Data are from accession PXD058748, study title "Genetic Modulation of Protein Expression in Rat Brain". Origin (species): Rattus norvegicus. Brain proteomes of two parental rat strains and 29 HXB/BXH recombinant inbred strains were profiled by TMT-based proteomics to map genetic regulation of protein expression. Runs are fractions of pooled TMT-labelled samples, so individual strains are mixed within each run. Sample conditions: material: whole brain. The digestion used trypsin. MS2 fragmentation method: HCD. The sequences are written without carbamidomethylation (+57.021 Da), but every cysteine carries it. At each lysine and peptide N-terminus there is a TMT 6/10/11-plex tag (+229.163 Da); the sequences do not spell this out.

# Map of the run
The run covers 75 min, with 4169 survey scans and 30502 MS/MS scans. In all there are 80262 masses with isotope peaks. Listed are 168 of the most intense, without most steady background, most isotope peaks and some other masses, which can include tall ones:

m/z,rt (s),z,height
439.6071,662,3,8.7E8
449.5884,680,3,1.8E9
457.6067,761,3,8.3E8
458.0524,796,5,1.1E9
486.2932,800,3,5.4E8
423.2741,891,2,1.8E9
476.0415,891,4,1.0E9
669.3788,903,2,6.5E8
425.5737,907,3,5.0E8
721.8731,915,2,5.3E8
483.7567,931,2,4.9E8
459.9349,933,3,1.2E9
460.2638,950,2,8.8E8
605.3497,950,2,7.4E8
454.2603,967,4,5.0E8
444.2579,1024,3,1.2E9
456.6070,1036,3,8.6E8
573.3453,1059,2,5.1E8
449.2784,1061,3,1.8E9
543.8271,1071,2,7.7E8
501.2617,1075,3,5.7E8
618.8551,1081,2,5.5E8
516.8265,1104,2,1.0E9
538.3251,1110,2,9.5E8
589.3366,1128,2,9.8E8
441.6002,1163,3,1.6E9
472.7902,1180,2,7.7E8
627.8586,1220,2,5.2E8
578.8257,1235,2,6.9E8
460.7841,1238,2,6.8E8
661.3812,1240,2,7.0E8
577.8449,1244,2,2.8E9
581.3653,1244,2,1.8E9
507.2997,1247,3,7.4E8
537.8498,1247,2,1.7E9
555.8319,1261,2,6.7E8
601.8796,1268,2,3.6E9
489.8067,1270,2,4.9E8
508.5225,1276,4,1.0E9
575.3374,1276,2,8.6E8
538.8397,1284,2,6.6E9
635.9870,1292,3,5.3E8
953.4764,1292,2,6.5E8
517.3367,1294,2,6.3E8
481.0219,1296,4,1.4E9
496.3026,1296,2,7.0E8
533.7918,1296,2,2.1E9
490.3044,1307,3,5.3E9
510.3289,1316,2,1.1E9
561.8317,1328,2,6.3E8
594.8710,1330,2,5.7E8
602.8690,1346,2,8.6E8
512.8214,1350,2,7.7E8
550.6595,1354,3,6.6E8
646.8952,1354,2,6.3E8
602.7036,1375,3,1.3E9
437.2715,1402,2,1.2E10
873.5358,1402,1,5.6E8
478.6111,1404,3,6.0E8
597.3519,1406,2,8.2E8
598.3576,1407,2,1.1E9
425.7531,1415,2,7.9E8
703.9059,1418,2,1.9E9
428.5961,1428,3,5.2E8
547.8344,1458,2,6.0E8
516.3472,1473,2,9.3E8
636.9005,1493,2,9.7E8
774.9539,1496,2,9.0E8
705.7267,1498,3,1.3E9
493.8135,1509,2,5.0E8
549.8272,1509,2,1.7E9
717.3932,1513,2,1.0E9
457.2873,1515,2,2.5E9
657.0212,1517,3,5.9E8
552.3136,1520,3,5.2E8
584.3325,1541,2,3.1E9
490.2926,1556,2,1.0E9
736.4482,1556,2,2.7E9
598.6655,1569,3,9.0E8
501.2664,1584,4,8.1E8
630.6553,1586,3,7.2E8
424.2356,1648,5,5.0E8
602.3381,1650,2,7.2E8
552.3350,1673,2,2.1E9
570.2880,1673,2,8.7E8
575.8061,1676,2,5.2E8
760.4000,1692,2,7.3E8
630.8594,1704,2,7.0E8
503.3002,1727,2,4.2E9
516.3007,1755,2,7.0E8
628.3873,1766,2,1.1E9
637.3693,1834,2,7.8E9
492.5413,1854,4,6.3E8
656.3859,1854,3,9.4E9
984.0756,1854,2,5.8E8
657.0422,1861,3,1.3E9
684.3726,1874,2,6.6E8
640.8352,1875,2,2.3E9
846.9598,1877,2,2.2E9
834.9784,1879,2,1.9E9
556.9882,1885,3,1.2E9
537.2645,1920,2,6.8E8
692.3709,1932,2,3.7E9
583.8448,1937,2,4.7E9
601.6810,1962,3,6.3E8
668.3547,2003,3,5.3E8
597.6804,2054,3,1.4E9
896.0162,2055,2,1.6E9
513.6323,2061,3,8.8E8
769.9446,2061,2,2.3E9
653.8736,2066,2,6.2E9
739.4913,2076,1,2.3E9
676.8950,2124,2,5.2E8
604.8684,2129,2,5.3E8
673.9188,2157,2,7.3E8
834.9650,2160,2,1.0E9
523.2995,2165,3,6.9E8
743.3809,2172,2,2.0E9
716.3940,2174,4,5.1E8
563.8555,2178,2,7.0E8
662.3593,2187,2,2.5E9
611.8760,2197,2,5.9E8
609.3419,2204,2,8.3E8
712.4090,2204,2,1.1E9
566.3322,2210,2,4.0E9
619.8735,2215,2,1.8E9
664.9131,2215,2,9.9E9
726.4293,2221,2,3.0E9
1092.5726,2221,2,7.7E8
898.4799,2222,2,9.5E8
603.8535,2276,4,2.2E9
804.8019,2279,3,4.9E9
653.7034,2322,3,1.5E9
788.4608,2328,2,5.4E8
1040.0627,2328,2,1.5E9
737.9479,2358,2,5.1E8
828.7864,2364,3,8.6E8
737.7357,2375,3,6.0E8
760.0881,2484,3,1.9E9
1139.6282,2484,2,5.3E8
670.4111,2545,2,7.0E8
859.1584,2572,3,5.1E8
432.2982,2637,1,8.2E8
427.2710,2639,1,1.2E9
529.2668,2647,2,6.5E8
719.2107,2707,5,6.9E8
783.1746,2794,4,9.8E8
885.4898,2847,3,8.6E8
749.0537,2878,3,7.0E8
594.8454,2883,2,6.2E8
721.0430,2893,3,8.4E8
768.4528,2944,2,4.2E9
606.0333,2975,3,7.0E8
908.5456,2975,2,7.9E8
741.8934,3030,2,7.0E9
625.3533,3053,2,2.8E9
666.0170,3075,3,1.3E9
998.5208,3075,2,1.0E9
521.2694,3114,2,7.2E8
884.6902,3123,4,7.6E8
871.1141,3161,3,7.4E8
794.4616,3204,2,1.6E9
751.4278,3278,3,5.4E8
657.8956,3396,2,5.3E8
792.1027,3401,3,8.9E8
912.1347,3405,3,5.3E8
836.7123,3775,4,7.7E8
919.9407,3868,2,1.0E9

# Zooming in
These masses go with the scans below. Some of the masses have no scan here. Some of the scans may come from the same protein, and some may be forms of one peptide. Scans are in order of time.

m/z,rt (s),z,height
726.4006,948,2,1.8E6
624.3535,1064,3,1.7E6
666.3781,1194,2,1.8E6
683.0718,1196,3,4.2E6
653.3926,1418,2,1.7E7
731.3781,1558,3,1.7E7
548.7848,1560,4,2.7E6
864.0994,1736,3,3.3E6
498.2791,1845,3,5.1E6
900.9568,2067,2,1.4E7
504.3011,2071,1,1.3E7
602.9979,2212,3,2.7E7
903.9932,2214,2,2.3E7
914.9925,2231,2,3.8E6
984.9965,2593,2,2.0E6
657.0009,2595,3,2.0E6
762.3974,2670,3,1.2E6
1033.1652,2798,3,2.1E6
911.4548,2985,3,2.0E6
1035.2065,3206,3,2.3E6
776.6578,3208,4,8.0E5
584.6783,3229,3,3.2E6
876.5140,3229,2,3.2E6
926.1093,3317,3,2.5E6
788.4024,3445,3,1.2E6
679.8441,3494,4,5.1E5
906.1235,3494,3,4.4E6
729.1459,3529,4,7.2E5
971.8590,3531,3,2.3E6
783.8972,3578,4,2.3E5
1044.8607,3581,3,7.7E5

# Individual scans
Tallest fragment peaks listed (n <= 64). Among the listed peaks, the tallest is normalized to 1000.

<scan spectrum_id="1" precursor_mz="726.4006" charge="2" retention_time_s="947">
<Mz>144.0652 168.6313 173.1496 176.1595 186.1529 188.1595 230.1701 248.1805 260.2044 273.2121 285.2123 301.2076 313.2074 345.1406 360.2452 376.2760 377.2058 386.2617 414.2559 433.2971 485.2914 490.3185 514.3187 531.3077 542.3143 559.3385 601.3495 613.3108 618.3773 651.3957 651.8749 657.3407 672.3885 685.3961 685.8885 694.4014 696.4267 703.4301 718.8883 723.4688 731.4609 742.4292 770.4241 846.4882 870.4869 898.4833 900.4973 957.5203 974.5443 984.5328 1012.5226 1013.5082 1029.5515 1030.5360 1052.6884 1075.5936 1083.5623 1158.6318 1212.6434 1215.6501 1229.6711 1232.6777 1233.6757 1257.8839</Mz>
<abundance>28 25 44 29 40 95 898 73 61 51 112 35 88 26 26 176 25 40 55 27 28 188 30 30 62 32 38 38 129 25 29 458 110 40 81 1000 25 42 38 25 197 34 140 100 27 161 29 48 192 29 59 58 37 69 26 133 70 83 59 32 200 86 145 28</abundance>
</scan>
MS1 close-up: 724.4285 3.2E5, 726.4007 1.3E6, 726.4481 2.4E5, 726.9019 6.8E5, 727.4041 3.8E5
Candidate: M[+15.9949]TQDLQNK (0.99)
From: Golgin B1 (Golgb1, G3V6A8)
Ions assigned:
  376.2760 y1+
  490.3185 y2+
  618.3773 y3+
  731.4609 y4+
  846.4882 y5+
  974.5443 y6+
  1075.5936 y7+
  377.2058 b1+
  601.3495 y3-NH3+
  957.5203 y6-NH3+
  414.2559 b2-CH4SO+
  542.3143 b3-CH4SO+
  657.3407 b4-CH4SO+
  770.4241 b5-CH4SO+
  898.4833 b6-CH4SO+
  1012.5226 b7-CH4SO+
  694.4014 p-CH4SO++
  230.1701 cleaved tag

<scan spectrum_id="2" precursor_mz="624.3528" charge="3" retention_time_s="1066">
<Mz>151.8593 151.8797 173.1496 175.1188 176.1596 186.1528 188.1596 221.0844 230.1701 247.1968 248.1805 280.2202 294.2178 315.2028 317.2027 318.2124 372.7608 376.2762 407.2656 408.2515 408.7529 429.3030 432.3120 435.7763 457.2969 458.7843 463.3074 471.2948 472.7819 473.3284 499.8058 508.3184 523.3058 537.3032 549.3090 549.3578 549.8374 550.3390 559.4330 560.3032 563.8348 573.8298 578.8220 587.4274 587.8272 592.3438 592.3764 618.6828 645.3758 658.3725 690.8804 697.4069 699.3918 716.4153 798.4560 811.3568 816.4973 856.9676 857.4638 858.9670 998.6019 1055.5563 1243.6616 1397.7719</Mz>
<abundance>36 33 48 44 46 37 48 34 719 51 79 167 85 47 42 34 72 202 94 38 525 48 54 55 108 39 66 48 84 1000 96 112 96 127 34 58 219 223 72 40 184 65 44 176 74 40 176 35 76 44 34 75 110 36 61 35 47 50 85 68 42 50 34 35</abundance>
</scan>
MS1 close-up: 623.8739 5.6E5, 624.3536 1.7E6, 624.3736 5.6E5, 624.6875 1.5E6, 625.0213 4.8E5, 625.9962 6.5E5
Candidate: KNDQETFSSK (0.99)
From: EF-hand calcium binding domain 7 (Efcab7, A0A8I5Y0R4)
Ions assigned:
  376.2762 y1+
  463.3074 y2+
  550.3390 y3+
  697.4069 y4+
  798.4560 y5+
  1055.5563 y7+
  587.4274 b1+
  294.2178 b1++
  816.4973 b3+
  408.7529 b3++
  472.7819 b4++
  537.3032 b5++
  587.8272 b6++
  578.8220 b6-H2O++
  559.4330 a1+
  618.6828 p-NH3+++
  230.1701 cleaved tag

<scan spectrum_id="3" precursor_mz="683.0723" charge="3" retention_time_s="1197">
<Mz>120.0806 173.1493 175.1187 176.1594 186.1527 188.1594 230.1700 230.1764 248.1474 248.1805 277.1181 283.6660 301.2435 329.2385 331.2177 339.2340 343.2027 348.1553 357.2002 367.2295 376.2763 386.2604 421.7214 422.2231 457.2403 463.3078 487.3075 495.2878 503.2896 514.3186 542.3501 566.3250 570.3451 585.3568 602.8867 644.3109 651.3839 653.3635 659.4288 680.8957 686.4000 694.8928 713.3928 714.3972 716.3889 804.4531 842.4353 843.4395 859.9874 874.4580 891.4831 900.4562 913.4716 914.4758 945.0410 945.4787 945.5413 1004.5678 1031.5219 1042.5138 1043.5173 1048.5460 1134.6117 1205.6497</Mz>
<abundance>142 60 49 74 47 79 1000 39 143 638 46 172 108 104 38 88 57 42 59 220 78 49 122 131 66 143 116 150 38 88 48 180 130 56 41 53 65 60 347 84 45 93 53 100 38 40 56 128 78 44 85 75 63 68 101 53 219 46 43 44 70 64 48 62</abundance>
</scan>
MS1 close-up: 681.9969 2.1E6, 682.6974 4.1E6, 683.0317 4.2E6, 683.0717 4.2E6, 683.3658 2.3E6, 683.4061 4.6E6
Candidate: VGQAEESTKPVSK (0.99)
From: Nucleoporin 214 (Nup214, A0ABK0L6T4)
Ions assigned:
  376.2763 y1+
  463.3078 y2+
  659.4288 y4+
  602.8867 y7++
  859.9874 y12++
  329.2385 b1+
  386.2604 b2+
  514.3186 b3+
  585.3568 b4+
  714.3972 b5+
  843.4395 b6+
  1031.5219 b8+
  694.8928 b9++
  301.2435 a1+
  686.4000 a5+
  230.1700 cleaved tag

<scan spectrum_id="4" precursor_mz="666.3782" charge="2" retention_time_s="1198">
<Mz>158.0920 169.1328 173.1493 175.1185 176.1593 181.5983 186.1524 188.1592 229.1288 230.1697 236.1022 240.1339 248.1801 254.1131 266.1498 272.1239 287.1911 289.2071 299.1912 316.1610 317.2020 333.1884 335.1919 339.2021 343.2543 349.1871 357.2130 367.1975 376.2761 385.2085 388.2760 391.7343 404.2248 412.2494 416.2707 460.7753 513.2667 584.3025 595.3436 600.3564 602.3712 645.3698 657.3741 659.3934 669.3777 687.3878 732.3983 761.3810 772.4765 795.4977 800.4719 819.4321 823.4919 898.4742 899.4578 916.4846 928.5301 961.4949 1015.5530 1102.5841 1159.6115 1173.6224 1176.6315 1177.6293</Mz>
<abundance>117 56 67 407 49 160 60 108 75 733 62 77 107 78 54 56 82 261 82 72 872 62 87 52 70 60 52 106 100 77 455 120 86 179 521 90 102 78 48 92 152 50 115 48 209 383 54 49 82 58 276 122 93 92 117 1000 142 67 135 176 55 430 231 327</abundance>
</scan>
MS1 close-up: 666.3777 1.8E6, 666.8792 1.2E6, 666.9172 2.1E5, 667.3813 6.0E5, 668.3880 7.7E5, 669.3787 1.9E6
Candidate: SVPSSLQASAR (0.99)
From: U7 snRNA-associated Sm-like protein LSm11 (Lsm11, A6HDQ3)
Ions assigned:
  175.1185 y1+
  333.1884 y3+
  404.2248 y4+
  645.3698 y6+
  732.3983 y7+
  819.4321 y8+
  916.4846 y9+
  1015.5530 y10+
  317.2020 b1+
  416.2707 b2+
  600.3564 b4+
  687.3878 b5+
  800.4719 b6+
  928.5301 b7+
  158.0920 y1-NH3+
  229.1288 y2-NH3+
  316.1610 y3-NH3+
  898.4742 y9-H2O+
  899.4578 y9-NH3+
  669.3777 b5-H2O+
  289.2071 a1+
  388.2760 a2+
  659.3934 a5+
  772.4765 a6+
  657.3741 p-H2O++
  254.1131 int PSS-H2O
  272.1239 int PSS
  385.2085 int PSSL
  513.2667 int PSSLQ
  584.3025 int PSSLQA
  230.1697 cleaved tag

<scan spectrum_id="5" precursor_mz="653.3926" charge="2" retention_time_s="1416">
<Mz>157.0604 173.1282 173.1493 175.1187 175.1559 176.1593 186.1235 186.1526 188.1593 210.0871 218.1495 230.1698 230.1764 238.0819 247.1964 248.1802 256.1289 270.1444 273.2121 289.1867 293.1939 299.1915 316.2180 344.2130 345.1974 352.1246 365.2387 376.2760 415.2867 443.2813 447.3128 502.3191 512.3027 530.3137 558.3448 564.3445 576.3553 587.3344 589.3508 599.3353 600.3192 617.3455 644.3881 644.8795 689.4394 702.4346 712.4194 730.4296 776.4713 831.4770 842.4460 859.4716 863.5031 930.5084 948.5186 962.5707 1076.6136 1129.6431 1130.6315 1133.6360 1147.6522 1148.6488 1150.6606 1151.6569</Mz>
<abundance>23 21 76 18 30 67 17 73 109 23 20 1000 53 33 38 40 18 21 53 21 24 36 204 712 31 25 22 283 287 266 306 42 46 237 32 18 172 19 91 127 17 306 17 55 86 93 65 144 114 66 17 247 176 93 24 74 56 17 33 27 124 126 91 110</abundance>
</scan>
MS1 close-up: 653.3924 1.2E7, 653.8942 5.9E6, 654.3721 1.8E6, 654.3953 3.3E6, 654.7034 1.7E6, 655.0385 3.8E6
Candidate: NVSSLEAK (0.99)
From: Amphiphysin (Amph, O08838)
Ions assigned:
  376.2760 y1+
  447.3128 y2+
  576.3553 y3+
  689.4394 y4+
  776.4713 y5+
  863.5031 y6+
  962.5707 y7+
  344.2130 b1+
  443.2813 b2+
  530.3137 b3+
  617.3455 b4+
  730.4296 b5+
  859.4716 b6+
  930.5084 b7+
  558.3448 y3-H2O+
  512.3027 b3-H2O+
  599.3353 b4-H2O+
  600.3192 b4-NH3+
  712.4194 b5-H2O+
  842.4460 b6-NH3+
  316.2180 a1+
  415.2867 a2+
  502.3191 a3+
  589.3508 a4+
  702.4346 a5+
  831.4770 a6+
  644.3881 p-H2O++
  644.8795 p-NH3++
  230.1698 cleaved tag

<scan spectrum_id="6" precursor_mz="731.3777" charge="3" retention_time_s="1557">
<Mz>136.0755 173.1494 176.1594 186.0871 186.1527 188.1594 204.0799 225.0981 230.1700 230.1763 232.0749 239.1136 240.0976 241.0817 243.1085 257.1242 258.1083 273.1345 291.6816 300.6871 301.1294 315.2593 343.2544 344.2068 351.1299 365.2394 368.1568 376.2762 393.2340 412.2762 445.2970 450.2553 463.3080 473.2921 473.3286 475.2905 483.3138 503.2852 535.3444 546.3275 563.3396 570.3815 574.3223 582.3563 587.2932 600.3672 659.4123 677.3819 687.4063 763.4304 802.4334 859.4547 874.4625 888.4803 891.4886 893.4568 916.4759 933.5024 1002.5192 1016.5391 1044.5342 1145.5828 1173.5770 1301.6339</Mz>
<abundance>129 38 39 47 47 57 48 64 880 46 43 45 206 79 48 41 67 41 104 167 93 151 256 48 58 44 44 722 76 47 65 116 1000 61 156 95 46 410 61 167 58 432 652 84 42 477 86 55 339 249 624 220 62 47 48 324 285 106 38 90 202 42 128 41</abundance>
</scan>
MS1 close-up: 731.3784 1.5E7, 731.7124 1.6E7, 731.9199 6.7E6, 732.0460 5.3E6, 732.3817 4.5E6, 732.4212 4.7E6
Candidate: LCALDGGQEQQYHSK (0.99)
From: Calcium dependent secretion activator 2 (Cadps2, A0A8I6GDI0)
Ions assigned:
  376.2762 y1+
  463.3080 y2+
  600.3672 y3+
  300.6871 y3++
  763.4304 y4+
  891.4886 y5+
  343.2544 b1+
  503.2852 b2+
  574.3223 b3+
  687.4063 b4+
  802.4334 b5+
  859.4547 b6+
  916.4759 b7+
  1044.5342 b8+
  1173.5770 b9+
  1301.6339 b10+
  445.2970 y2-H2O+
  582.3563 y3-H2O+
  291.6816 y3-H2O++
  874.4625 y5-NH3+
  1002.5192 y6-NH3+
  315.2593 a1+
  475.2905 a2+
  546.3275 a3+
  659.4123 a4+
  888.4803 a7+
  1016.5391 a8+
  1145.5828 a9+
  186.0871 int GQ
  204.0799 int CA-CO
  225.0981 int HS
  232.0749 int CA
  240.0976 int QE-H2O
  243.1085 int GGQ
  257.1242 int QQ
  258.1083 int QE
  273.1345 int YH-CO
  301.1294 int YH
  136.0755 imm Y
  230.1700 cleaved tag

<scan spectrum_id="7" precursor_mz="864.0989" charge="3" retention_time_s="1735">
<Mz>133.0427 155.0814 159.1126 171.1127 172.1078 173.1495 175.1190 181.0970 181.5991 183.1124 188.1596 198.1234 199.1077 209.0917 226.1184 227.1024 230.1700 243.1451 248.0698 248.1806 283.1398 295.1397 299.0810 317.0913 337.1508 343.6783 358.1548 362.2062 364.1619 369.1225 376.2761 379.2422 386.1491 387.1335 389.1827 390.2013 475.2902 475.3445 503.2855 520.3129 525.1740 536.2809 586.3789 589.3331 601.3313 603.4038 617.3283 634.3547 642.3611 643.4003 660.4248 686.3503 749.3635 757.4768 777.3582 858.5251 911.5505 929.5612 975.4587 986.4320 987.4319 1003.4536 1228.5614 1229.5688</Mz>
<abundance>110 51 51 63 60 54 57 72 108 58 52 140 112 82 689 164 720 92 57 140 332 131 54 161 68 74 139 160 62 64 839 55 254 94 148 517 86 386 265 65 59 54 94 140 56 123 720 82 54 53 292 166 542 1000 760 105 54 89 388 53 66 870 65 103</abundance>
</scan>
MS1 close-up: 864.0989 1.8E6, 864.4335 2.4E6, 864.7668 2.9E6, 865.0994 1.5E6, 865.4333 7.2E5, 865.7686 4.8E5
Candidate: CLNCPEPQCSSVATPGQVK (0.99)
From: E3 ubiquitin-protein ligase RNF14 (Rnf14, A6J3G1)
Ions assigned:
  376.2761 y1+
  475.3445 y2+
  603.4038 y3+
  660.4248 y4+
  757.4768 y5+
  379.2422 y5++
  858.5251 y6+
  929.5612 y7+
  390.2013 b1+
  503.2855 b2+
  617.3283 b3+
  777.3582 b4+
  1003.4536 b6+
  1228.5614 b8+
  586.3789 y3-NH3+
  643.4003 y4-NH3+
  911.5505 y7-H2O+
  986.4320 b6-NH3+
  362.2062 a1+
  475.2902 a2+
  589.3331 a3+
  749.3635 a4+
  975.4587 a6+
  155.0814 int PG
  171.1127 int VA
  181.0970 int TP-H2O
  198.1234 int PQ-CO
  199.1077 int TP
  209.0917 int PE-H2O
  226.1184 int PQ
  227.1024 int PE
  248.0698 int CS
  283.1398 int PGQ
  369.1225 int CPE-H2O
  386.1491 int PQC
  387.1335 int CPE
  133.0427 imm C(cam)
  230.1700 cleaved tag
  987.4319 b6-NH3+ iso1

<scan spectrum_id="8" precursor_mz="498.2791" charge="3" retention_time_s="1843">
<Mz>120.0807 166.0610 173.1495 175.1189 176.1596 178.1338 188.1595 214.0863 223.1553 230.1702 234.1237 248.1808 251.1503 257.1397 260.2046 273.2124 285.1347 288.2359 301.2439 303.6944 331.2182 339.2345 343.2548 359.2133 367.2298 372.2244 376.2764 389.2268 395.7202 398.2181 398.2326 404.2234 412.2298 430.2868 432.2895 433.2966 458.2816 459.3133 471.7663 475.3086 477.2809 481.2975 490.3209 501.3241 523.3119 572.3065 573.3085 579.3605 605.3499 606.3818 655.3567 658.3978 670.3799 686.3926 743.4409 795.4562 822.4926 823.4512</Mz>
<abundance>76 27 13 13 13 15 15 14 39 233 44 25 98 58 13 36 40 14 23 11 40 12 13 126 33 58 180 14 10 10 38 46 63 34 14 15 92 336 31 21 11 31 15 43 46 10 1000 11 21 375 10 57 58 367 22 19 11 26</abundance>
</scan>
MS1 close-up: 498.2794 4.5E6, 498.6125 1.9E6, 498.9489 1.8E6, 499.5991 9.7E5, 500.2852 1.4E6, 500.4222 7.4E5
Candidate: EVDLHFM[+15.9949]K (0.99)
From: Sodium-driven chloride bicarbonate exchanger (Slc4a10, Q80ZA5)
Ions assigned:
  376.2764 y1+
  523.3119 y2+
  670.3799 y3+
  404.2234 y4++
  359.2133 b1+
  458.2816 b2+
  573.3085 b3+
  686.3926 b4+
  823.4512 b5+
  412.2298 b5++
  459.3133 y2-CH4SO+
  606.3818 y3-CH4SO+
  743.4409 y4-CH4SO+
  372.2244 y4-CH4SO++
  331.2182 a1+
  430.2868 a2+
  658.3978 a4+
  795.4562 a5+
  223.1553 int LH-CO
  251.1503 int LH
  257.1397 int HF-CO
  285.1347 int HF
  398.2181 int LHF
  120.0807 imm F
  230.1702 cleaved tag

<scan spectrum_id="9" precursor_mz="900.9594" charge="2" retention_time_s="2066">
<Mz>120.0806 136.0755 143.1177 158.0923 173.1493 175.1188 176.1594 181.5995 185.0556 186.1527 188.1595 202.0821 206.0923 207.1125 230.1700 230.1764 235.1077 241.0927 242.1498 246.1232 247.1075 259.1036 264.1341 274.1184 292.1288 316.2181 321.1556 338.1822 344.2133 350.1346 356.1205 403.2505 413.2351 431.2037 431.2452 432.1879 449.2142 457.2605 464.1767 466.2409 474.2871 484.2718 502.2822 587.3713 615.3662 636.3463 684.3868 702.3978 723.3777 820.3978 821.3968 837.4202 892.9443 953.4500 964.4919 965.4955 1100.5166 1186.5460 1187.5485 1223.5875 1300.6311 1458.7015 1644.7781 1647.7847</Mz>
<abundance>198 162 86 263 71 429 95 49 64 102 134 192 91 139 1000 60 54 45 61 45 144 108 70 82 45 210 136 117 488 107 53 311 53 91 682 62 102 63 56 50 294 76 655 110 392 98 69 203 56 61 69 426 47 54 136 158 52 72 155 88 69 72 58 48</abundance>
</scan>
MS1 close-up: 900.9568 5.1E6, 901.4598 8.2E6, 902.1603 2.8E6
Candidate: NSAISFDNSGIQYR (0.99)
From: Gamma-aminobutyric acid receptor subunit beta-3 (Gabrb3, P63079)
Ions assigned:
  175.1188 y1+
  338.1822 y2+
  466.2409 y3+
  636.3463 y5+
  723.3777 y6+
  837.4202 y7+
  1186.5460 y10+
  344.2133 b1+
  431.2452 b2+
  502.2822 b3+
  615.3662 b4+
  702.3978 b5+
  964.4919 b7+
  158.0923 y1-NH3+
  321.1556 y2-NH3+
  449.2142 y3-NH3+
  820.3978 y7-NH3+
  413.2351 b2-H2O+
  484.2718 b3-H2O+
  684.3868 b5-H2O+
  316.2181 a1+
  403.2505 a2+
  474.2871 a3+
  587.3713 a4+
  202.0821 int NS
  207.1125 int SF-CO
  235.1077 int SF
  241.0927 int NSG-H2O
  242.1498 int IQ
  259.1036 int NSG
  264.1341 int QY-CO
  292.1288 int QY
  350.1346 int SFD
  464.1767 int SFDN
  120.0806 imm F
  136.0755 imm Y
  230.1700 cleaved tag
  965.4955 b7+ iso1

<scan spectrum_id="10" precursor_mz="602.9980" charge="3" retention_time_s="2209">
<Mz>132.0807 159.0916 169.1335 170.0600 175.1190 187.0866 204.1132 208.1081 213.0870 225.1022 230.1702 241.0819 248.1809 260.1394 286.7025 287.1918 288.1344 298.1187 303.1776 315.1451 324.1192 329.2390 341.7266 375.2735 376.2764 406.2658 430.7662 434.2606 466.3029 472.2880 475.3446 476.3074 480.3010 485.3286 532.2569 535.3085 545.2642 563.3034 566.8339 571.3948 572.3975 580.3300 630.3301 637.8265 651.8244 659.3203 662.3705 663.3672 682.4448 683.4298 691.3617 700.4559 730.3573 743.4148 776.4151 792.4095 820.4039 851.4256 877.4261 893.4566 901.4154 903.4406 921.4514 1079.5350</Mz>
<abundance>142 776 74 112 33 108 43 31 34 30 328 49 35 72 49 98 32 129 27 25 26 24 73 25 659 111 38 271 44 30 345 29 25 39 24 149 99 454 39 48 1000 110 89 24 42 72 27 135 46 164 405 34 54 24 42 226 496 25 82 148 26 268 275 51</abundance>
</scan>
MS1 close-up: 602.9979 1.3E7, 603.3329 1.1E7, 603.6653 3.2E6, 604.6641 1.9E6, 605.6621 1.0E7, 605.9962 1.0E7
Candidate: GFEQETWQPVK (0.99)
From: Calcium dependent secretion activator 2 (Cadps2, A0A8I6GDI0)
Ions assigned:
  376.2764 y1+
  475.3446 y2+
  572.3975 y3+
  286.7025 y3++
  700.4559 y4+
  287.1918 b1+
  434.2606 b2+
  563.3034 b3+
  691.3617 b4+
  820.4039 b5+
  921.4514 b6+
  682.4448 y4-H2O+
  683.4298 y4-NH3+
  903.4406 b6-H2O+
  406.2658 a2+
  535.3085 a3+
  663.3672 a4+
  792.4095 a5+
  893.4566 a6+
  260.1394 int TW-CO
  288.1344 int TW
  315.1451 int WQ
  159.0916 imm W
  230.1702 cleaved tag

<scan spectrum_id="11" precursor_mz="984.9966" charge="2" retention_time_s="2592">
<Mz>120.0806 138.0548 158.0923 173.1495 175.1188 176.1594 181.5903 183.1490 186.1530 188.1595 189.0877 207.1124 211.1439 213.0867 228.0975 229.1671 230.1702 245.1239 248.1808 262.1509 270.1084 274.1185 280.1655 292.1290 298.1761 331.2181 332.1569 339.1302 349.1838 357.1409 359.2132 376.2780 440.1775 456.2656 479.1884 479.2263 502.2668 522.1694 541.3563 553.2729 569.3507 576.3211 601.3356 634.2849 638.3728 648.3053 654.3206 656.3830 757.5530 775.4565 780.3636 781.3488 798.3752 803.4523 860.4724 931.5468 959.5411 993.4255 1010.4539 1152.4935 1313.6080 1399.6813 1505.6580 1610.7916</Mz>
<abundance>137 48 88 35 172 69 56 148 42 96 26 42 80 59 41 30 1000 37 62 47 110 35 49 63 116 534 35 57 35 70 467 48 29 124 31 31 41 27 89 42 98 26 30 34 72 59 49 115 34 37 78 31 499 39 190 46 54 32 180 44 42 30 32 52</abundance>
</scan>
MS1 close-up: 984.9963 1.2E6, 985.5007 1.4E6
Candidate: EPLSFGVPDGSTGFSSR (0.99)
From: Receptor-binding cancer antigen expressed on SiSo cells (Ebag9, Q5PQP2)
Ions assigned:
  175.1188 y1+
  262.1509 y2+
  349.1838 y3+
  553.2729 y5+
  654.3206 y6+
  798.3752 y8+
  1010.4539 y10+
  1313.6080 y13+
  1610.7916 y16+
  359.2132 b1+
  456.2656 b2+
  569.3507 b3+
  656.3830 b4+
  803.4523 b5+
  860.4724 b6+
  959.5411 b7+
  158.0923 y1-NH3+
  245.1239 y2-NH3+
  332.1569 y3-NH3+
  479.2263 y4-NH3+
  780.3636 y8-H2O+
  781.3488 y8-NH3+
  993.4255 y10-NH3+
  648.3053 y13-H2O++
  638.3728 b4-H2O+
  331.2181 a1+
  541.3563 a3+
  775.4565 a5+
  931.5468 a7+
  183.1490 int PL-CO
  189.0877 int ST
  211.1439 int PL
  213.0867 int PD
  270.1084 int PDG
  274.1185 int SFG-H2O
  280.1655 int PLS-H2O
  292.1290 int SFG
  298.1761 int PLS
  357.1409 int PDGS
  502.2668 int PLSFG
  601.3356 int PLSFGV
  120.0806 imm F
  230.1702 cleaved tag

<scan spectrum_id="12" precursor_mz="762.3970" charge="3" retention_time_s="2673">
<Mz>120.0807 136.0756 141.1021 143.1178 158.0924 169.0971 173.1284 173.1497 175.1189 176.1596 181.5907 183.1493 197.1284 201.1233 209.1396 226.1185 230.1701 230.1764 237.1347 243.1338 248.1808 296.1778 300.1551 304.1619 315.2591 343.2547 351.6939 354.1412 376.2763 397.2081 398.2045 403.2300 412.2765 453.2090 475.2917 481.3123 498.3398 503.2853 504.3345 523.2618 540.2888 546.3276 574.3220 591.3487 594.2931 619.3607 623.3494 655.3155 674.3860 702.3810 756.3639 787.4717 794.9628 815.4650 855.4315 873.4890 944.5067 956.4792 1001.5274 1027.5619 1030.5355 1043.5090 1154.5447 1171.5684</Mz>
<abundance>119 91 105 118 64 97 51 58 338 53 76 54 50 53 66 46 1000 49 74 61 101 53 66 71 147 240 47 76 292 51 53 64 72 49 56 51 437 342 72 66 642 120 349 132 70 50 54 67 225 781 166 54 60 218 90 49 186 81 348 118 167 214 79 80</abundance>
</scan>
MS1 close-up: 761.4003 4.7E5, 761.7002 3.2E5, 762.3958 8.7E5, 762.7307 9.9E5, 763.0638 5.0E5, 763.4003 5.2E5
Candidate: LCAQLEGLQSTVTDHVER (0.99)
From: Enhancer of mRNA-decapping protein 4 (Edc4, Q3ZAV8)
Ions assigned:
  175.1189 y1+
  304.1619 y2+
  403.2300 y3+
  540.2888 y4+
  655.3155 y5+
  756.3639 y6+
  855.4315 y7+
  956.4792 y8+
  1043.5090 y9+
  1171.5684 y10+
  343.2547 b1+
  503.2853 b2+
  574.3220 b3+
  702.3810 b4+
  815.4650 b5+
  944.5067 b6+
  1001.5274 b7+
  158.0924 y1-NH3+
  523.2618 y4-NH3+
  1154.5447 y10-NH3+
  315.2591 a1+
  475.2917 a2+
  546.3276 a3+
  674.3860 a4+
  787.4717 a5+
  173.1284 int TV-CO
  201.1233 int TV
  209.1396 int HV-CO
  237.1347 int HV
  243.1338 int LE
  300.1551 int LEG
  354.1412 int TDH
  453.2090 int VTDH
  230.1701 cleaved tag

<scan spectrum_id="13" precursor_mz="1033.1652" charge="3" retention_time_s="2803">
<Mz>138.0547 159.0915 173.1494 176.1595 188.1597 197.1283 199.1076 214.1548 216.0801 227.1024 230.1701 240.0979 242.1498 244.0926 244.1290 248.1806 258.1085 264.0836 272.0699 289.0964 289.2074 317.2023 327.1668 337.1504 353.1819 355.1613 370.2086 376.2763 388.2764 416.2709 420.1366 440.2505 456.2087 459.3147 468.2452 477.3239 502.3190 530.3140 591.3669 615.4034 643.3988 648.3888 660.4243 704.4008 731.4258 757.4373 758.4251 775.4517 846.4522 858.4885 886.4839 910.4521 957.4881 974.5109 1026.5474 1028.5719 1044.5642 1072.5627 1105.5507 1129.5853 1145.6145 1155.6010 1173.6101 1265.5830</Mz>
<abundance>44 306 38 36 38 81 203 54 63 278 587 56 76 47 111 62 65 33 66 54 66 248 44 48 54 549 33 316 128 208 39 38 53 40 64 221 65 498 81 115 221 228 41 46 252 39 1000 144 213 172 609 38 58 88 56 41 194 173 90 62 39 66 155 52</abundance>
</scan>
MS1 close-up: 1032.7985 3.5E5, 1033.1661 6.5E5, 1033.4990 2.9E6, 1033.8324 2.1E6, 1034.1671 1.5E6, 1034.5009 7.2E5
Candidate: SVNLDQWTPEQIQCMQDM[+15.9949]GNTK (0.90); else SVNLDQWTPEQIQCM[+15.9949]QDMGNTK (0.05)
From: Small ArfGAP 1 (Smap1, A0ABK0L9X6)
Ions assigned (first sequence):
  376.2763 y1+
  477.3239 y2+
  591.3669 y3+
  648.3888 y4+
  910.4521 y6+
  317.2023 b1+
  416.2709 b2+
  530.3140 b3+
  643.3988 b4+
  758.4251 b5+
  886.4839 b6+
  1072.5627 b7+
  1173.6101 b8+
  459.3147 y2-H2O+
  731.4258 y5-CH4SO+
  846.4522 y6-CH4SO+
  974.5109 y7-CH4SO+
  1105.5507 y8-CH4SO+
  1265.5830 y9-CH4SO+
  1155.6010 b8-H2O+
  289.2074 a1+
  388.2764 a2+
  502.3190 a3+
  615.4034 a4+
  858.4885 a6+
  1044.5642 a7+
  1145.6145 a8+
  199.1076 int TP
  214.1548 int QI-CO
  227.1024 int PE
  240.0979 int EQ-H2O
  242.1498 int QI
  244.0926 int DQ
  258.1085 int EQ
  289.0964 int QC
  337.1504 int PEQ-H2O
  355.1613 int PEQ
  370.2086 int QIQ
  420.1366 int QCM
  456.2087 int TPEQ
  468.2452 int PEQI
  159.0915 imm W
  230.1701 cleaved tag

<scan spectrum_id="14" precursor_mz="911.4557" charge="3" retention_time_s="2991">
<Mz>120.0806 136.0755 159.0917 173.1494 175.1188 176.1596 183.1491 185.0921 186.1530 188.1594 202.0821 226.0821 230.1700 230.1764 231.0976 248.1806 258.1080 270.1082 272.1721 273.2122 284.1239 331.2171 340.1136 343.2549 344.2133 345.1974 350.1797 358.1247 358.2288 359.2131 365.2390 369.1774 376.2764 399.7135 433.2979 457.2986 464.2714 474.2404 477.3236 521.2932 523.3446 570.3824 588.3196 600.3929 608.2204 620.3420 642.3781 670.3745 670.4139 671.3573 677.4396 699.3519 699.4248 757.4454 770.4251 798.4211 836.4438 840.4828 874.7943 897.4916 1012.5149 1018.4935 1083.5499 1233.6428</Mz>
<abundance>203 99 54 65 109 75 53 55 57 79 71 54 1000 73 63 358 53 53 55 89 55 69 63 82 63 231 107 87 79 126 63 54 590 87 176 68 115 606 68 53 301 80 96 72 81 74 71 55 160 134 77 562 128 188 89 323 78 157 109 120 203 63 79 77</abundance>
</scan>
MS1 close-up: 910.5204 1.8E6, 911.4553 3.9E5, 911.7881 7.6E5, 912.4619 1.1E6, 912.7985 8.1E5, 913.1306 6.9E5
Candidate: EDPQVVDATENSNSIM[+15.9949]SFFK (0.99)
From: Isoform 3 of Breast carcinoma-amplified sequence 1 homolog (Bcas1, Q3ZB98-3) (or a close relative)
Ions assigned:
  376.2764 y1+
  523.3446 y2+
  670.4139 y3+
  757.4454 y4+
  359.2131 b1+
  474.2404 b2+
  699.3519 b4+
  798.4211 b5+
  897.4916 b6+
  1012.5149 b7+
  1083.5499 b8+
  840.4828 y5-CH4SO+
  331.2171 a1+
  671.3573 a4+
  770.4251 a5+
  120.0806 imm F
  230.1700 cleaved tag

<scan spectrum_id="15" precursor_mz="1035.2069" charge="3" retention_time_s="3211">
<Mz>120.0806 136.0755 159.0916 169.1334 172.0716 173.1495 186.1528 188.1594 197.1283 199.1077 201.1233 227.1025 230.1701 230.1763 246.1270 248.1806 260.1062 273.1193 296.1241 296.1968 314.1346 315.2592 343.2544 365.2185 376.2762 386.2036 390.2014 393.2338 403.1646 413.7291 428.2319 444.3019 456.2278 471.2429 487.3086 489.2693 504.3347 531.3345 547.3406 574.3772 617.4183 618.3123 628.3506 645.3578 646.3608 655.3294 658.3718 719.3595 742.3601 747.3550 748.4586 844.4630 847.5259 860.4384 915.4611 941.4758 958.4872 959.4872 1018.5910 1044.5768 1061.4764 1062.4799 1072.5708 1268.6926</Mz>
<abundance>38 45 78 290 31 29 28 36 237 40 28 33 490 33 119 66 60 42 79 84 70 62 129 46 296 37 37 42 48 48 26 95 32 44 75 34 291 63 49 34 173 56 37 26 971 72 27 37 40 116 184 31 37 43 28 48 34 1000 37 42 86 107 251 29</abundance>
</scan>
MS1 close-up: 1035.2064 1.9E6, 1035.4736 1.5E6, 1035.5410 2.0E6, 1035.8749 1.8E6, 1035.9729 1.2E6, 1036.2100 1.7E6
Candidate: LTSDPTDIPVVCLESDNGNVMIQK (0.99)
From: Ragulator complex protein LAMTOR5 (Lamtor5, D3ZF11)
Ions assigned:
  376.2762 y1+
  504.3347 y2+
  617.4183 y3+
  748.4586 y4+
  847.5259 y5+
  1018.5910 y7+
  343.2544 b1+
  444.3019 b2+
  531.3345 b3+
  646.3608 b4+
  844.4630 b6+
  959.4872 b7+
  1072.5708 b8+
  1268.6926 b10+
  487.3086 y2-NH3+
  628.3506 b4-H2O+
  941.4758 b7-H2O+
  315.2592 a1+
  1044.5768 a8+
  169.1334 int PV-CO
  172.0716 int NG
  197.1283 int PV
  199.1077 int PT
  260.1062 int VC
  296.1241 int DPT-H2O
  296.1968 int PVV
  314.1346 int DPT
  403.1646 int CLE
  456.2278 int PVVC
  230.1701 cleaved tag

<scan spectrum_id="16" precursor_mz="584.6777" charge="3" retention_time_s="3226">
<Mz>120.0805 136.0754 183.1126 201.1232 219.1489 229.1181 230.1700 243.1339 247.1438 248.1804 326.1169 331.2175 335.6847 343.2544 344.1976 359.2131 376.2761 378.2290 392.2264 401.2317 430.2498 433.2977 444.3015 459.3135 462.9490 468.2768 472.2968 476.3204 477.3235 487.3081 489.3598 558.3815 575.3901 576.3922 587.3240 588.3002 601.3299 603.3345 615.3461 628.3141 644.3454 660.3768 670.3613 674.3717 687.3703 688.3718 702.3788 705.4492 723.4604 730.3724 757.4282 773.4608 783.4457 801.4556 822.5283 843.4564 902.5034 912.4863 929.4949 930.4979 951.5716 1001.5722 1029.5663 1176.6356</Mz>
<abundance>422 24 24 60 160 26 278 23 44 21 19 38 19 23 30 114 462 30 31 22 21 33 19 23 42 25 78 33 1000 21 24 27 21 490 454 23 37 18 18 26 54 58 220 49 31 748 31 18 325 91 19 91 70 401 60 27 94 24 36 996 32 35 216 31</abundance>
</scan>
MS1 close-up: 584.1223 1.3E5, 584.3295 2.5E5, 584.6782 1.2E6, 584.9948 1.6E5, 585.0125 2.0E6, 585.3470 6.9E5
Candidate: ELDTIEVFVTK (0.99)
From: Alpha/beta hydrolase domain-containing protein 17A (Abhd17a, Q5XIJ5)
Ions assigned:
  376.2761 y1+
  477.3235 y2+
  576.3922 y3+
  723.4604 y4+
  822.5283 y5+
  951.5716 y6+
  359.2131 b1+
  472.2968 b2+
  587.3240 b3+
  688.3718 b4+
  801.4556 b5+
  930.4979 b6+
  1029.5663 b7+
  1176.6356 b8+
  459.3135 y2-H2O+
  558.3815 y3-H2O+
  705.4492 y4-H2O+
  670.3613 b4-H2O+
  783.4457 b5-H2O+
  912.4863 b6-H2O+
  331.2175 a1+
  444.3015 a2+
  660.3768 a4+
  773.4608 a5+
  902.5034 a6+
  1001.5722 a7+
  183.1126 int VT-H2O
  201.1232 int VT
  219.1489 int VF-CO
  229.1181 int LD
  243.1339 int IE
  247.1438 int VF
  120.0805 imm F
  230.1700 cleaved tag

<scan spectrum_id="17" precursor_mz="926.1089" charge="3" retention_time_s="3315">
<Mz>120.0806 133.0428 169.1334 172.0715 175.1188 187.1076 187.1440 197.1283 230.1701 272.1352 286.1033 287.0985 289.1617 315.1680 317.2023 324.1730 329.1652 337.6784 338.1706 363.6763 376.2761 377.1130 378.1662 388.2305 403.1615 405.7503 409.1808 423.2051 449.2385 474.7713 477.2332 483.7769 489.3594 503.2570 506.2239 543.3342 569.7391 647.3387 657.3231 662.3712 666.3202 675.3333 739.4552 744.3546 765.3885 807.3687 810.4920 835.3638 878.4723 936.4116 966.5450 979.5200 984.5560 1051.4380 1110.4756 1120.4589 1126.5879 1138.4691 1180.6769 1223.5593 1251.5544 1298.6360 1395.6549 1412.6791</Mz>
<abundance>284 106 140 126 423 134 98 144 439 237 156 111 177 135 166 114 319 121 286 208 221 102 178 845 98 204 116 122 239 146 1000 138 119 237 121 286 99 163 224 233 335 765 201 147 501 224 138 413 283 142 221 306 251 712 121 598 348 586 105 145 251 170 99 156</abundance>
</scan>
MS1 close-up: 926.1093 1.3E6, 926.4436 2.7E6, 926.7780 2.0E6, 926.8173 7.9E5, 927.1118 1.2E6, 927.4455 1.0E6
Candidate: SCPTCTDSLLNGDFTIVYDVNR (0.99)
From: Inter-alpha-trypsin inhibitor heavy chain H3 (Itih3, Q63416)
Ions assigned:
  175.1188 y1+
  289.1617 y2+
  388.2305 y3+
  503.2570 y4+
  666.3202 y5+
  765.3885 y6+
  878.4723 y7+
  979.5200 y8+
  1126.5879 y9+
  1298.6360 y11+
  1412.6791 y12+
  317.2023 b1+
  477.2332 b2+
  675.3333 b4+
  835.3638 b5+
  936.4116 b6+
  1051.4380 b7+
  1138.4691 b8+
  1251.5544 b9+
  272.1352 y2-NH3+
  1395.6549 y12-NH3+
  657.3231 b4-H2O+
  1120.4589 b8-H2O+
  449.2385 a2+
  647.3387 a4+
  807.3687 a5+
  1110.4756 a8+
  1223.5593 a9+
  172.0715 int NG
  287.0985 int NGD
  377.1130 int CTD
  378.1662 int VYD
  120.0806 imm F
  133.0428 imm C(cam)
  230.1701 cleaved tag

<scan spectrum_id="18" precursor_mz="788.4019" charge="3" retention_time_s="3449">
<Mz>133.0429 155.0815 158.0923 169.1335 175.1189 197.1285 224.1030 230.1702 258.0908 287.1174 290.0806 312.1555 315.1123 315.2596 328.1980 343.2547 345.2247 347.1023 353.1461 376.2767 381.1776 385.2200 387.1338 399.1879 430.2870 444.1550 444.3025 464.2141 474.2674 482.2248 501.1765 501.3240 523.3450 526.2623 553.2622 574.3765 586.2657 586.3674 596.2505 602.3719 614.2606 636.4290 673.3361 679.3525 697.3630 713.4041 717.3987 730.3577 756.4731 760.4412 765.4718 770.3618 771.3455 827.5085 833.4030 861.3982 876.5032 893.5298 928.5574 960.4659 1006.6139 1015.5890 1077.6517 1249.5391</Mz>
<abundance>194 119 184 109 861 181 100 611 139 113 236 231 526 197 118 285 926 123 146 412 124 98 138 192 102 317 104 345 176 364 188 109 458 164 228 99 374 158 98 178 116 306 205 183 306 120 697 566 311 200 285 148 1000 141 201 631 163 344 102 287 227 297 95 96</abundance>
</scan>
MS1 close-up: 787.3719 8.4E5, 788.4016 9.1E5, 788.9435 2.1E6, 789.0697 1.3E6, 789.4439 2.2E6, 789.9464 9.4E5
Candidate: AGEADGMVCEVSTAGIALLNR (0.99)
From: Golgin B1 (Golgb1, G3V6A8)
Ions assigned:
  175.1189 y1+
  586.3674 y5+
  756.4731 y7+
  827.5085 y8+
  928.5574 y9+
  1015.5890 y10+
  673.3361 b5+
  730.3577 b6+
  861.3982 b7+
  960.4659 b8+
  1249.5391 b10+
  158.0923 y1-NH3+
  385.2200 y3-NH3+
  833.4030 a7+
  133.0429 imm C(cam)
  230.1702 cleaved tag

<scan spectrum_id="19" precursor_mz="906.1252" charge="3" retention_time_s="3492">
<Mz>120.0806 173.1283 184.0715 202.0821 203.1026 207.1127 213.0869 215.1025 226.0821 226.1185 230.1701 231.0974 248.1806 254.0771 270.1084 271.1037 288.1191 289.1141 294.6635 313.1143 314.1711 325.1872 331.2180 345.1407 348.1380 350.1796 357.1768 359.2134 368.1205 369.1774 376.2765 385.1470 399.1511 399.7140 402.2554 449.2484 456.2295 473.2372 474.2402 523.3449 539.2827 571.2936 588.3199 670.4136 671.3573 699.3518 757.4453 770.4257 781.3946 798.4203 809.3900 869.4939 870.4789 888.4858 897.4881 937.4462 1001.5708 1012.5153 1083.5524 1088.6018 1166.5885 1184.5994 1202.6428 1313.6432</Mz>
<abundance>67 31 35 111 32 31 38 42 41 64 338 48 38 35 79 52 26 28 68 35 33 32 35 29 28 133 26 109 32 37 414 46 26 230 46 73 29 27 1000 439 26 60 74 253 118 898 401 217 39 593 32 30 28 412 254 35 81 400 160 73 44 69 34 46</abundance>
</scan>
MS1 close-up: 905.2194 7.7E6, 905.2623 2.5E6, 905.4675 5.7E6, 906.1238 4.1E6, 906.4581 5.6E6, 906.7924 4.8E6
Compared with scan 14, the neutral mass is about 15.99 Da lighter. Shared peaks include that scan's b5+, b6+, b7+, b8+, y1+, y2+, y3+ and y4+.
Candidate: EDPQVVDATENSNSIMSFFK (0.99)
From: Isoform 3 of Breast carcinoma-amplified sequence 1 homolog (Bcas1, Q3ZB98-3) (or a close relative)
Ions assigned:
  376.2765 y1+
  523.3449 y2+
  670.4136 y3+
  757.4453 y4+
  888.4858 y5+
  1001.5708 y6+
  1088.6018 y7+
  1202.6428 y8+
  359.2134 b1+
  474.2402 b2+
  571.2936 b3+
  699.3518 b4+
  798.4203 b5+
  897.4881 b6+
  1012.5153 b7+
  1083.5524 b8+
  1184.5994 b9+
  1313.6432 b10+
  870.4789 y5-H2O+
  456.2295 b2-H2O+
  781.3946 b5-NH3+
  1166.5885 b9-H2O+
  331.2180 a1+
  671.3573 a4+
  770.4257 a5+
  869.4939 a6+
  184.0715 int NS-H2O
  202.0821 int NS
  203.1026 int TE-CO
  213.0869 int DP
  215.1025 int VD
  226.1185 int PQ
  231.0974 int TE
  270.1084 int DAT-H2O
  271.1037 int SNS-H2O
  288.1191 int DAT
  289.1141 int SNS
  314.1711 int VVD
  325.1872 int PQV
  345.1407 int TEN
  539.2827 int PQVVD
  120.0806 imm F
  230.1701 cleaved tag

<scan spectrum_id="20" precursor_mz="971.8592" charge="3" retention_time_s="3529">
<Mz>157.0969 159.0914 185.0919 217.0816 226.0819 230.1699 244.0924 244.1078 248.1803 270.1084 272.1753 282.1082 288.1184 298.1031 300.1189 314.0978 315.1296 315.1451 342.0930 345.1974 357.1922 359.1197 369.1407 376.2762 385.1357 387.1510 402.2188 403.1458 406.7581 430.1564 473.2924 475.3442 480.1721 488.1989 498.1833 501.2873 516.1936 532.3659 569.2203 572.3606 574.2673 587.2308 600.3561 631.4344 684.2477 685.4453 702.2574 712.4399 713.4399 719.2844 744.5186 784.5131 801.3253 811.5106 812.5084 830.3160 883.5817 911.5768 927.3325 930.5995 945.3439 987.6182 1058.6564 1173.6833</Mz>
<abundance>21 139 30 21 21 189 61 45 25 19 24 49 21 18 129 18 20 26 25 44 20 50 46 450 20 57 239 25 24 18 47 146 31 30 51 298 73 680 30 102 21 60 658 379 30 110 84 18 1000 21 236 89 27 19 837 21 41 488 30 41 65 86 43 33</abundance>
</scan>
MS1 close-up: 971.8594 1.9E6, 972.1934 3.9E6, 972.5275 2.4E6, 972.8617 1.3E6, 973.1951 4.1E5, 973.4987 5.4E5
Candidate: GDVVLVVPSDSEADQDAGWLVGVK (0.99)
From: Amphiphysin (Amph, O08838)
Ions assigned:
  376.2762 y1+
  475.3442 y2+
  532.3659 y3+
  631.4344 y4+
  744.5186 y5+
  930.5995 y6+
  987.6182 y7+
  1058.6564 y8+
  1173.6833 y9+
  402.2188 b2+
  501.2873 b3+
  600.3561 b4+
  713.4399 b5+
  812.5084 b6+
  911.5768 b7+
  473.2924 a3+
  572.3606 a4+
  685.4453 a5+
  784.5131 a6+
  883.5817 a7+
  157.0969 int VG
  185.0919 int PS
  217.0816 int SE
  244.0924 int DQ
  244.1078 int GW
  270.1084 int SEA-H2O
  282.1082 int PSD-H2O
  288.1184 int SEA
  300.1189 int PSD
  315.1296 int ADQ
  315.1451 int AGW
  357.1922 int GWL
  359.1197 int DQD
  387.1510 int PSDS
  403.1458 int DSEA
  430.1564 int ADQD
  516.1936 int PSDSE
  587.2308 int PSDSEA
  159.0914 imm W
  230.1699 cleaved tag

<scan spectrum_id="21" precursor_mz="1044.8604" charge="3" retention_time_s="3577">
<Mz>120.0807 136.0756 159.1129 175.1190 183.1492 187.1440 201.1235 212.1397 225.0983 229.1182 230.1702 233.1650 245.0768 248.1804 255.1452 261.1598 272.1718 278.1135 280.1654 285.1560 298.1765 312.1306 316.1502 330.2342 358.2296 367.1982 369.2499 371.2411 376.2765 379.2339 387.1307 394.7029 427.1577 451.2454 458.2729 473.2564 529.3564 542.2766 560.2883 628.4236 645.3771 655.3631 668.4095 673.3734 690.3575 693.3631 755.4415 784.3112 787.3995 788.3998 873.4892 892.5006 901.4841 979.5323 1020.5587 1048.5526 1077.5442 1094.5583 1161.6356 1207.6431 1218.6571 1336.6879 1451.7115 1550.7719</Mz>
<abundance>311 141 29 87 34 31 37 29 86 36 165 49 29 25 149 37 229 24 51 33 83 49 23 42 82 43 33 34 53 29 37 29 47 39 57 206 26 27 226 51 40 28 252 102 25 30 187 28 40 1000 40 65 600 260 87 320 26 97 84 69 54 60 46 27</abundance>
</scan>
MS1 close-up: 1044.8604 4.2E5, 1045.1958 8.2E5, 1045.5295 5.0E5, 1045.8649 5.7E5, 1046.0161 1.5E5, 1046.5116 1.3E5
Candidate: QDSIDLFLGNYSVDELDSHSPLSVPR (0.99)
From: Phosphatidylinositol-3-phosphatase SAC1 (Sacm1l, Q9ES21)
Ions assigned:
  175.1190 y1+
  272.1718 y2+
  371.2411 y3+
  458.2729 y4+
  668.4095 y6+
  755.4415 y7+
  892.5006 y8+
  979.5323 y9+
  1094.5583 y10+
  1207.6431 y11+
  1336.6879 y12+
  1451.7115 y13+
  1550.7719 y14+
  358.2296 b1+
  473.2564 b2+
  560.2883 b3+
  673.3734 b4+
  788.3998 b5+
  901.4841 b6+
  1048.5526 b7+
  1161.6356 b8+
  1218.6571 b9+
  255.1452 y2-NH3+
  542.2766 b3-H2O+
  655.3631 b4-H2O+
  330.2342 a1+
  645.3771 a4+
  873.4892 a6+
  1020.5587 a7+
  201.1235 int SI
  225.0983 int SH
  229.1182 int ID
  233.1650 int LF-CO
  245.0768 int DE
  261.1598 int LF
  278.1135 int NY
  280.1654 int SPL-H2O
  285.1560 int LGN
  298.1765 int SPL
  312.1306 int SHS
  316.1502 int DSI
  427.1577 int DSHS
  120.0807 imm F
  136.0756 imm Y
  230.1702 cleaved tag

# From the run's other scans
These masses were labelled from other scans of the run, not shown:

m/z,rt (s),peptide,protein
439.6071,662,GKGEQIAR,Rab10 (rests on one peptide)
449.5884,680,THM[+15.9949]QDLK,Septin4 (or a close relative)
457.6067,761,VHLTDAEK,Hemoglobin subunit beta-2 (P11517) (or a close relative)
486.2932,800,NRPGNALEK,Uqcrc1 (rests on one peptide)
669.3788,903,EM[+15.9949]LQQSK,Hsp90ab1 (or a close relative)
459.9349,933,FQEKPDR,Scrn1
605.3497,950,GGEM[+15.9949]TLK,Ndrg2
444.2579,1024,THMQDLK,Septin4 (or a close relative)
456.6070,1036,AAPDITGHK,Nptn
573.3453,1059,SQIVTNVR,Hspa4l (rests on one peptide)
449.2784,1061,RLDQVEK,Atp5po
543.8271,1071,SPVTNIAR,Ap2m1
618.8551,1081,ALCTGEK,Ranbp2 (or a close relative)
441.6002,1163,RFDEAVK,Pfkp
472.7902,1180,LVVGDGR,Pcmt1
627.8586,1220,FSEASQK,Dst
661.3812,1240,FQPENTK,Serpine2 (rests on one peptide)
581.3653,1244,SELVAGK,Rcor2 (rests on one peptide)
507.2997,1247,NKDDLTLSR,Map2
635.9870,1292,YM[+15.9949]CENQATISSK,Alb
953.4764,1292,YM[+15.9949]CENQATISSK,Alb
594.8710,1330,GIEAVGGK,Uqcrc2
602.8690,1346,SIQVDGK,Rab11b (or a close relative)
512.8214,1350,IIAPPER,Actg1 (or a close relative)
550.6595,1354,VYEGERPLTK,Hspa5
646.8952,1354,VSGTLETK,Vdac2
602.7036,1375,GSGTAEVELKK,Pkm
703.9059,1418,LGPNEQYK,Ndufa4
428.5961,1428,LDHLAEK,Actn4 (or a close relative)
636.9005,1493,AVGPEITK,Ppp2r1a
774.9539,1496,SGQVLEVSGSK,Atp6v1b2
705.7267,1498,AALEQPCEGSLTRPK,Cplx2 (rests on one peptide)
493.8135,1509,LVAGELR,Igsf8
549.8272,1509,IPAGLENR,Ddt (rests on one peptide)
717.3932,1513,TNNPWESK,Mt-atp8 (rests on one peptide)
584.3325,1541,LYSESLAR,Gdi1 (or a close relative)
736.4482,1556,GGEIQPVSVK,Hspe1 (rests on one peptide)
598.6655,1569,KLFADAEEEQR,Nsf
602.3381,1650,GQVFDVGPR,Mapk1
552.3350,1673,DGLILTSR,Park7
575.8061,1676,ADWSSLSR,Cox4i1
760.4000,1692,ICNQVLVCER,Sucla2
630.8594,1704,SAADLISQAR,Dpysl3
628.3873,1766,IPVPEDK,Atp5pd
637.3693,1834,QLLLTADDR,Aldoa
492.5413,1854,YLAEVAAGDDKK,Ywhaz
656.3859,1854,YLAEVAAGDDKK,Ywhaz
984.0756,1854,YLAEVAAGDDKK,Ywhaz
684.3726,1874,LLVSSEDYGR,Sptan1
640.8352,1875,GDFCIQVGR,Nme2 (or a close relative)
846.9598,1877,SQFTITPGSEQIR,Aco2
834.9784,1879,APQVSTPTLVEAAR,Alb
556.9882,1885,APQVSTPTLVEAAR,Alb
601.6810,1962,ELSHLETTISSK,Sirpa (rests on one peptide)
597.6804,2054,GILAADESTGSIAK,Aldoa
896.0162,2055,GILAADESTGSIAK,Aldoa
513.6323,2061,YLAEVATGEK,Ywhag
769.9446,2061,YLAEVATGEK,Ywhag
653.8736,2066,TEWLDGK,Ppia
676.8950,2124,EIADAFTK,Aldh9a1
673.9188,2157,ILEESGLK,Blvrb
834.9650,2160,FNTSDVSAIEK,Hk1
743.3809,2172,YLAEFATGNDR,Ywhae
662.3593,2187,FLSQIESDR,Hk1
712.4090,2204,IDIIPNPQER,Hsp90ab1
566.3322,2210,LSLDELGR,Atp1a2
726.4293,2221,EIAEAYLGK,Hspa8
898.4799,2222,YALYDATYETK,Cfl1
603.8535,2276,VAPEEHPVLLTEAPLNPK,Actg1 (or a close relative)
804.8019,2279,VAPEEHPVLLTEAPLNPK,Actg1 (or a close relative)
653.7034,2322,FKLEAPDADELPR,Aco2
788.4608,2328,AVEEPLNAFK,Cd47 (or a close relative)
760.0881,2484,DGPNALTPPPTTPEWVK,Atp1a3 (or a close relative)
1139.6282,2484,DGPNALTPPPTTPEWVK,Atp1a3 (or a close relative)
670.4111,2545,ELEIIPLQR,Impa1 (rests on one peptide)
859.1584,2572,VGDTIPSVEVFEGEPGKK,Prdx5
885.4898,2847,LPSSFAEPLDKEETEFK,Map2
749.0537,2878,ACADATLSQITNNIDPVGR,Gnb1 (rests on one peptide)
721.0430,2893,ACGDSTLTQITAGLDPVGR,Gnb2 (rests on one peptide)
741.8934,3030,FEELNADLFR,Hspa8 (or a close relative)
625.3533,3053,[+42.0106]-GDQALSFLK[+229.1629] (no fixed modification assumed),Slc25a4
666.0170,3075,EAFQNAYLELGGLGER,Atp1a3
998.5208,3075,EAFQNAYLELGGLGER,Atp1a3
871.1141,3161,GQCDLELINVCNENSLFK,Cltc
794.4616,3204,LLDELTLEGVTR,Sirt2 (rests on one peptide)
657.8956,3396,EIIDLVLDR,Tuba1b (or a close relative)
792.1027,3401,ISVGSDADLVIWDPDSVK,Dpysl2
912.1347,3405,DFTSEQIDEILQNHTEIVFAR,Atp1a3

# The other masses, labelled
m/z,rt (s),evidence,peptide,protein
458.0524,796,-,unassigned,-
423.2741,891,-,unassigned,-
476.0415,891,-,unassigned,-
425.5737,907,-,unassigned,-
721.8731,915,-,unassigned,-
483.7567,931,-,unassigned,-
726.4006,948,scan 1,M[+15.9949]TQDLQNK,Golgb1
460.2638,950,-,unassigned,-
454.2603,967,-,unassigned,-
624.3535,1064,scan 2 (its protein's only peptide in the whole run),KNDQETFSSK,Efcab7 (rests on one peptide)
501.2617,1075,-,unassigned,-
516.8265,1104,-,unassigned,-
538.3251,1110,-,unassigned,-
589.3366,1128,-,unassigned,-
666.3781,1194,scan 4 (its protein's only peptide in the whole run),SVPSSLQASAR,Lsm11 (rests on one peptide)
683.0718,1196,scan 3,VGQAEESTKPVSK,Nup214
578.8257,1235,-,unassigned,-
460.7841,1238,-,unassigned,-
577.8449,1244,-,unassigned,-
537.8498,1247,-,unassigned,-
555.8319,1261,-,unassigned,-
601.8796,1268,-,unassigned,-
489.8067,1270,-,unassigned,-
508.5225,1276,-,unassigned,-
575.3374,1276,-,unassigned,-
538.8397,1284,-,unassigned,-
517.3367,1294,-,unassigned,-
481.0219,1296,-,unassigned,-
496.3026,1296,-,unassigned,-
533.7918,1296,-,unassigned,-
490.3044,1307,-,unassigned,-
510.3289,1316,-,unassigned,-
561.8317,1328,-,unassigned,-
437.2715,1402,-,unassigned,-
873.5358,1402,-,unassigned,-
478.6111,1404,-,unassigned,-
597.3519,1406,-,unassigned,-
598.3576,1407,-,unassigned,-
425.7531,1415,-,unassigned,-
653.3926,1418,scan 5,NVSSLEAK,Amph
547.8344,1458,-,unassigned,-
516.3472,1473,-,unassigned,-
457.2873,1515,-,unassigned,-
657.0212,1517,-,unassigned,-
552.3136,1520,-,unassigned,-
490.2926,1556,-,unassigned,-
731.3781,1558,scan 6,LCALDGGQEQQYHSK,Cadps2
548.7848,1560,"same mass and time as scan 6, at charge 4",LCALDGGQEQQYHSK,Cadps2
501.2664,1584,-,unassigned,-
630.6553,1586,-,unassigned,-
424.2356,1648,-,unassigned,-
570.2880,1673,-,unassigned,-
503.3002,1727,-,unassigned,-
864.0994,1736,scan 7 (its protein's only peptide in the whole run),CLNCPEPQCSSVATPGQVK,Rnf14 (rests on one peptide)
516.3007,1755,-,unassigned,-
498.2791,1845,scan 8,EVDLHFM[+15.9949]K,Slc4a10
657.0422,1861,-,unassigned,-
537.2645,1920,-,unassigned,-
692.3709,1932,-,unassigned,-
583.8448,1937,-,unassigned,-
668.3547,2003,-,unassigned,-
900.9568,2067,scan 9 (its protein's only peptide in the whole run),NSAISFDNSGIQYR,Gabrb3 (rests on one peptide)
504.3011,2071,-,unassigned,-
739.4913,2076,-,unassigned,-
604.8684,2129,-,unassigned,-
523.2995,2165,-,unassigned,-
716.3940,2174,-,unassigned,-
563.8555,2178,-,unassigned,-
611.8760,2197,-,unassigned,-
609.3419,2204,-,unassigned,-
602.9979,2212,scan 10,GFEQETWQPVK,Cadps2
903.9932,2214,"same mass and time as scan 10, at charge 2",GFEQETWQPVK,Cadps2
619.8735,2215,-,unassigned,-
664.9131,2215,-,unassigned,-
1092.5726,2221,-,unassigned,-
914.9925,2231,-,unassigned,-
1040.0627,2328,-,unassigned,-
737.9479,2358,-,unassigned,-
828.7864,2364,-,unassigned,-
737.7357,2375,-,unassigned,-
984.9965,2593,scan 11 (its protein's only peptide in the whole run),EPLSFGVPDGSTGFSSR,Ebag9 (rests on one peptide)
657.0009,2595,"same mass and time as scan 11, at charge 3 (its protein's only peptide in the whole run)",EPLSFGVPDGSTGFSSR,Ebag9 (rests on one peptide)
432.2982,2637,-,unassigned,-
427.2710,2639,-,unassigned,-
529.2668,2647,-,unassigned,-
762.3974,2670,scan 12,LCAQLEGLQSTVTDHVER,Edc4
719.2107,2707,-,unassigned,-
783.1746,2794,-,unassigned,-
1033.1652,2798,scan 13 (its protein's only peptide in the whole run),SVNLDQWTPEQIQCMQDM[+15.9949]GNTK (site uncertain),Smap1 (rests on one peptide)
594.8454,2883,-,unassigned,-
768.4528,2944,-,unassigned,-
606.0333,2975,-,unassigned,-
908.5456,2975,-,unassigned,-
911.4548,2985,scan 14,EDPQVVDATENSNSIM[+15.9949]SFFK,Bcas1 (or a close relative)
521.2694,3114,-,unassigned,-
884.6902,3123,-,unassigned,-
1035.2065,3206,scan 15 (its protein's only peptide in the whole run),LTSDPTDIPVVCLESDNGNVMIQK,Lamtor5 (rests on one peptide)
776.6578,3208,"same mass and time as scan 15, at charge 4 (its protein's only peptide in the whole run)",LTSDPTDIPVVCLESDNGNVMIQK,Lamtor5 (rests on one peptide)
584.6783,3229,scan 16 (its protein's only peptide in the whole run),ELDTIEVFVTK,Abhd17a (rests on one peptide)
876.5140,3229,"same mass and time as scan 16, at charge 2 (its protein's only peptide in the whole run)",ELDTIEVFVTK,Abhd17a (rests on one peptide)
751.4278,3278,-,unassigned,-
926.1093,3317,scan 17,SCPTCTDSLLNGDFTIVYDVNR,Itih3
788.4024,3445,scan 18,AGEADGMVCEVSTAGIALLNR,Golgb1
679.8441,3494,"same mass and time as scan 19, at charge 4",EDPQVVDATENSNSIMSFFK,Bcas1 (or a close relative)
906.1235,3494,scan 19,EDPQVVDATENSNSIMSFFK,Bcas1 (or a close relative)
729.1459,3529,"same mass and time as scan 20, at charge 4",GDVVLVVPSDSEADQDAGWLVGVK,Amph
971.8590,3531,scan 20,GDVVLVVPSDSEADQDAGWLVGVK,Amph
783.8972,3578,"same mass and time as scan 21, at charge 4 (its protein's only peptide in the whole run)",QDSIDLFLGNYSVDELDSHSPLSVPR,Sacm1l (rests on one peptide)
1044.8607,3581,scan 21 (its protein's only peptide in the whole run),QDSIDLFLGNYSVDELDSHSPLSVPR,Sacm1l (rests on one peptide)
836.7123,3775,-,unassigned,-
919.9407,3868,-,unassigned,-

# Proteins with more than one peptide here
- Scans 1 and 18: 2 peptides of Golgin B1 (Golgb1, G3V6A8). These scans cover residues 516-536 and 1087-1094 of its 3228 residues.
- Scans 5 and 20: 2 peptides of Amphiphysin (Amph, O08838). These scans cover residues 208-215 and 634-657 of its 683 residues.
- Scans 6 and 10: 2 peptides of Calcium dependent secretion activator 2 (Cadps2, A0A8I6GDI0). These scans cover residues 964-974 and 1107-1121 of its 1307 residues.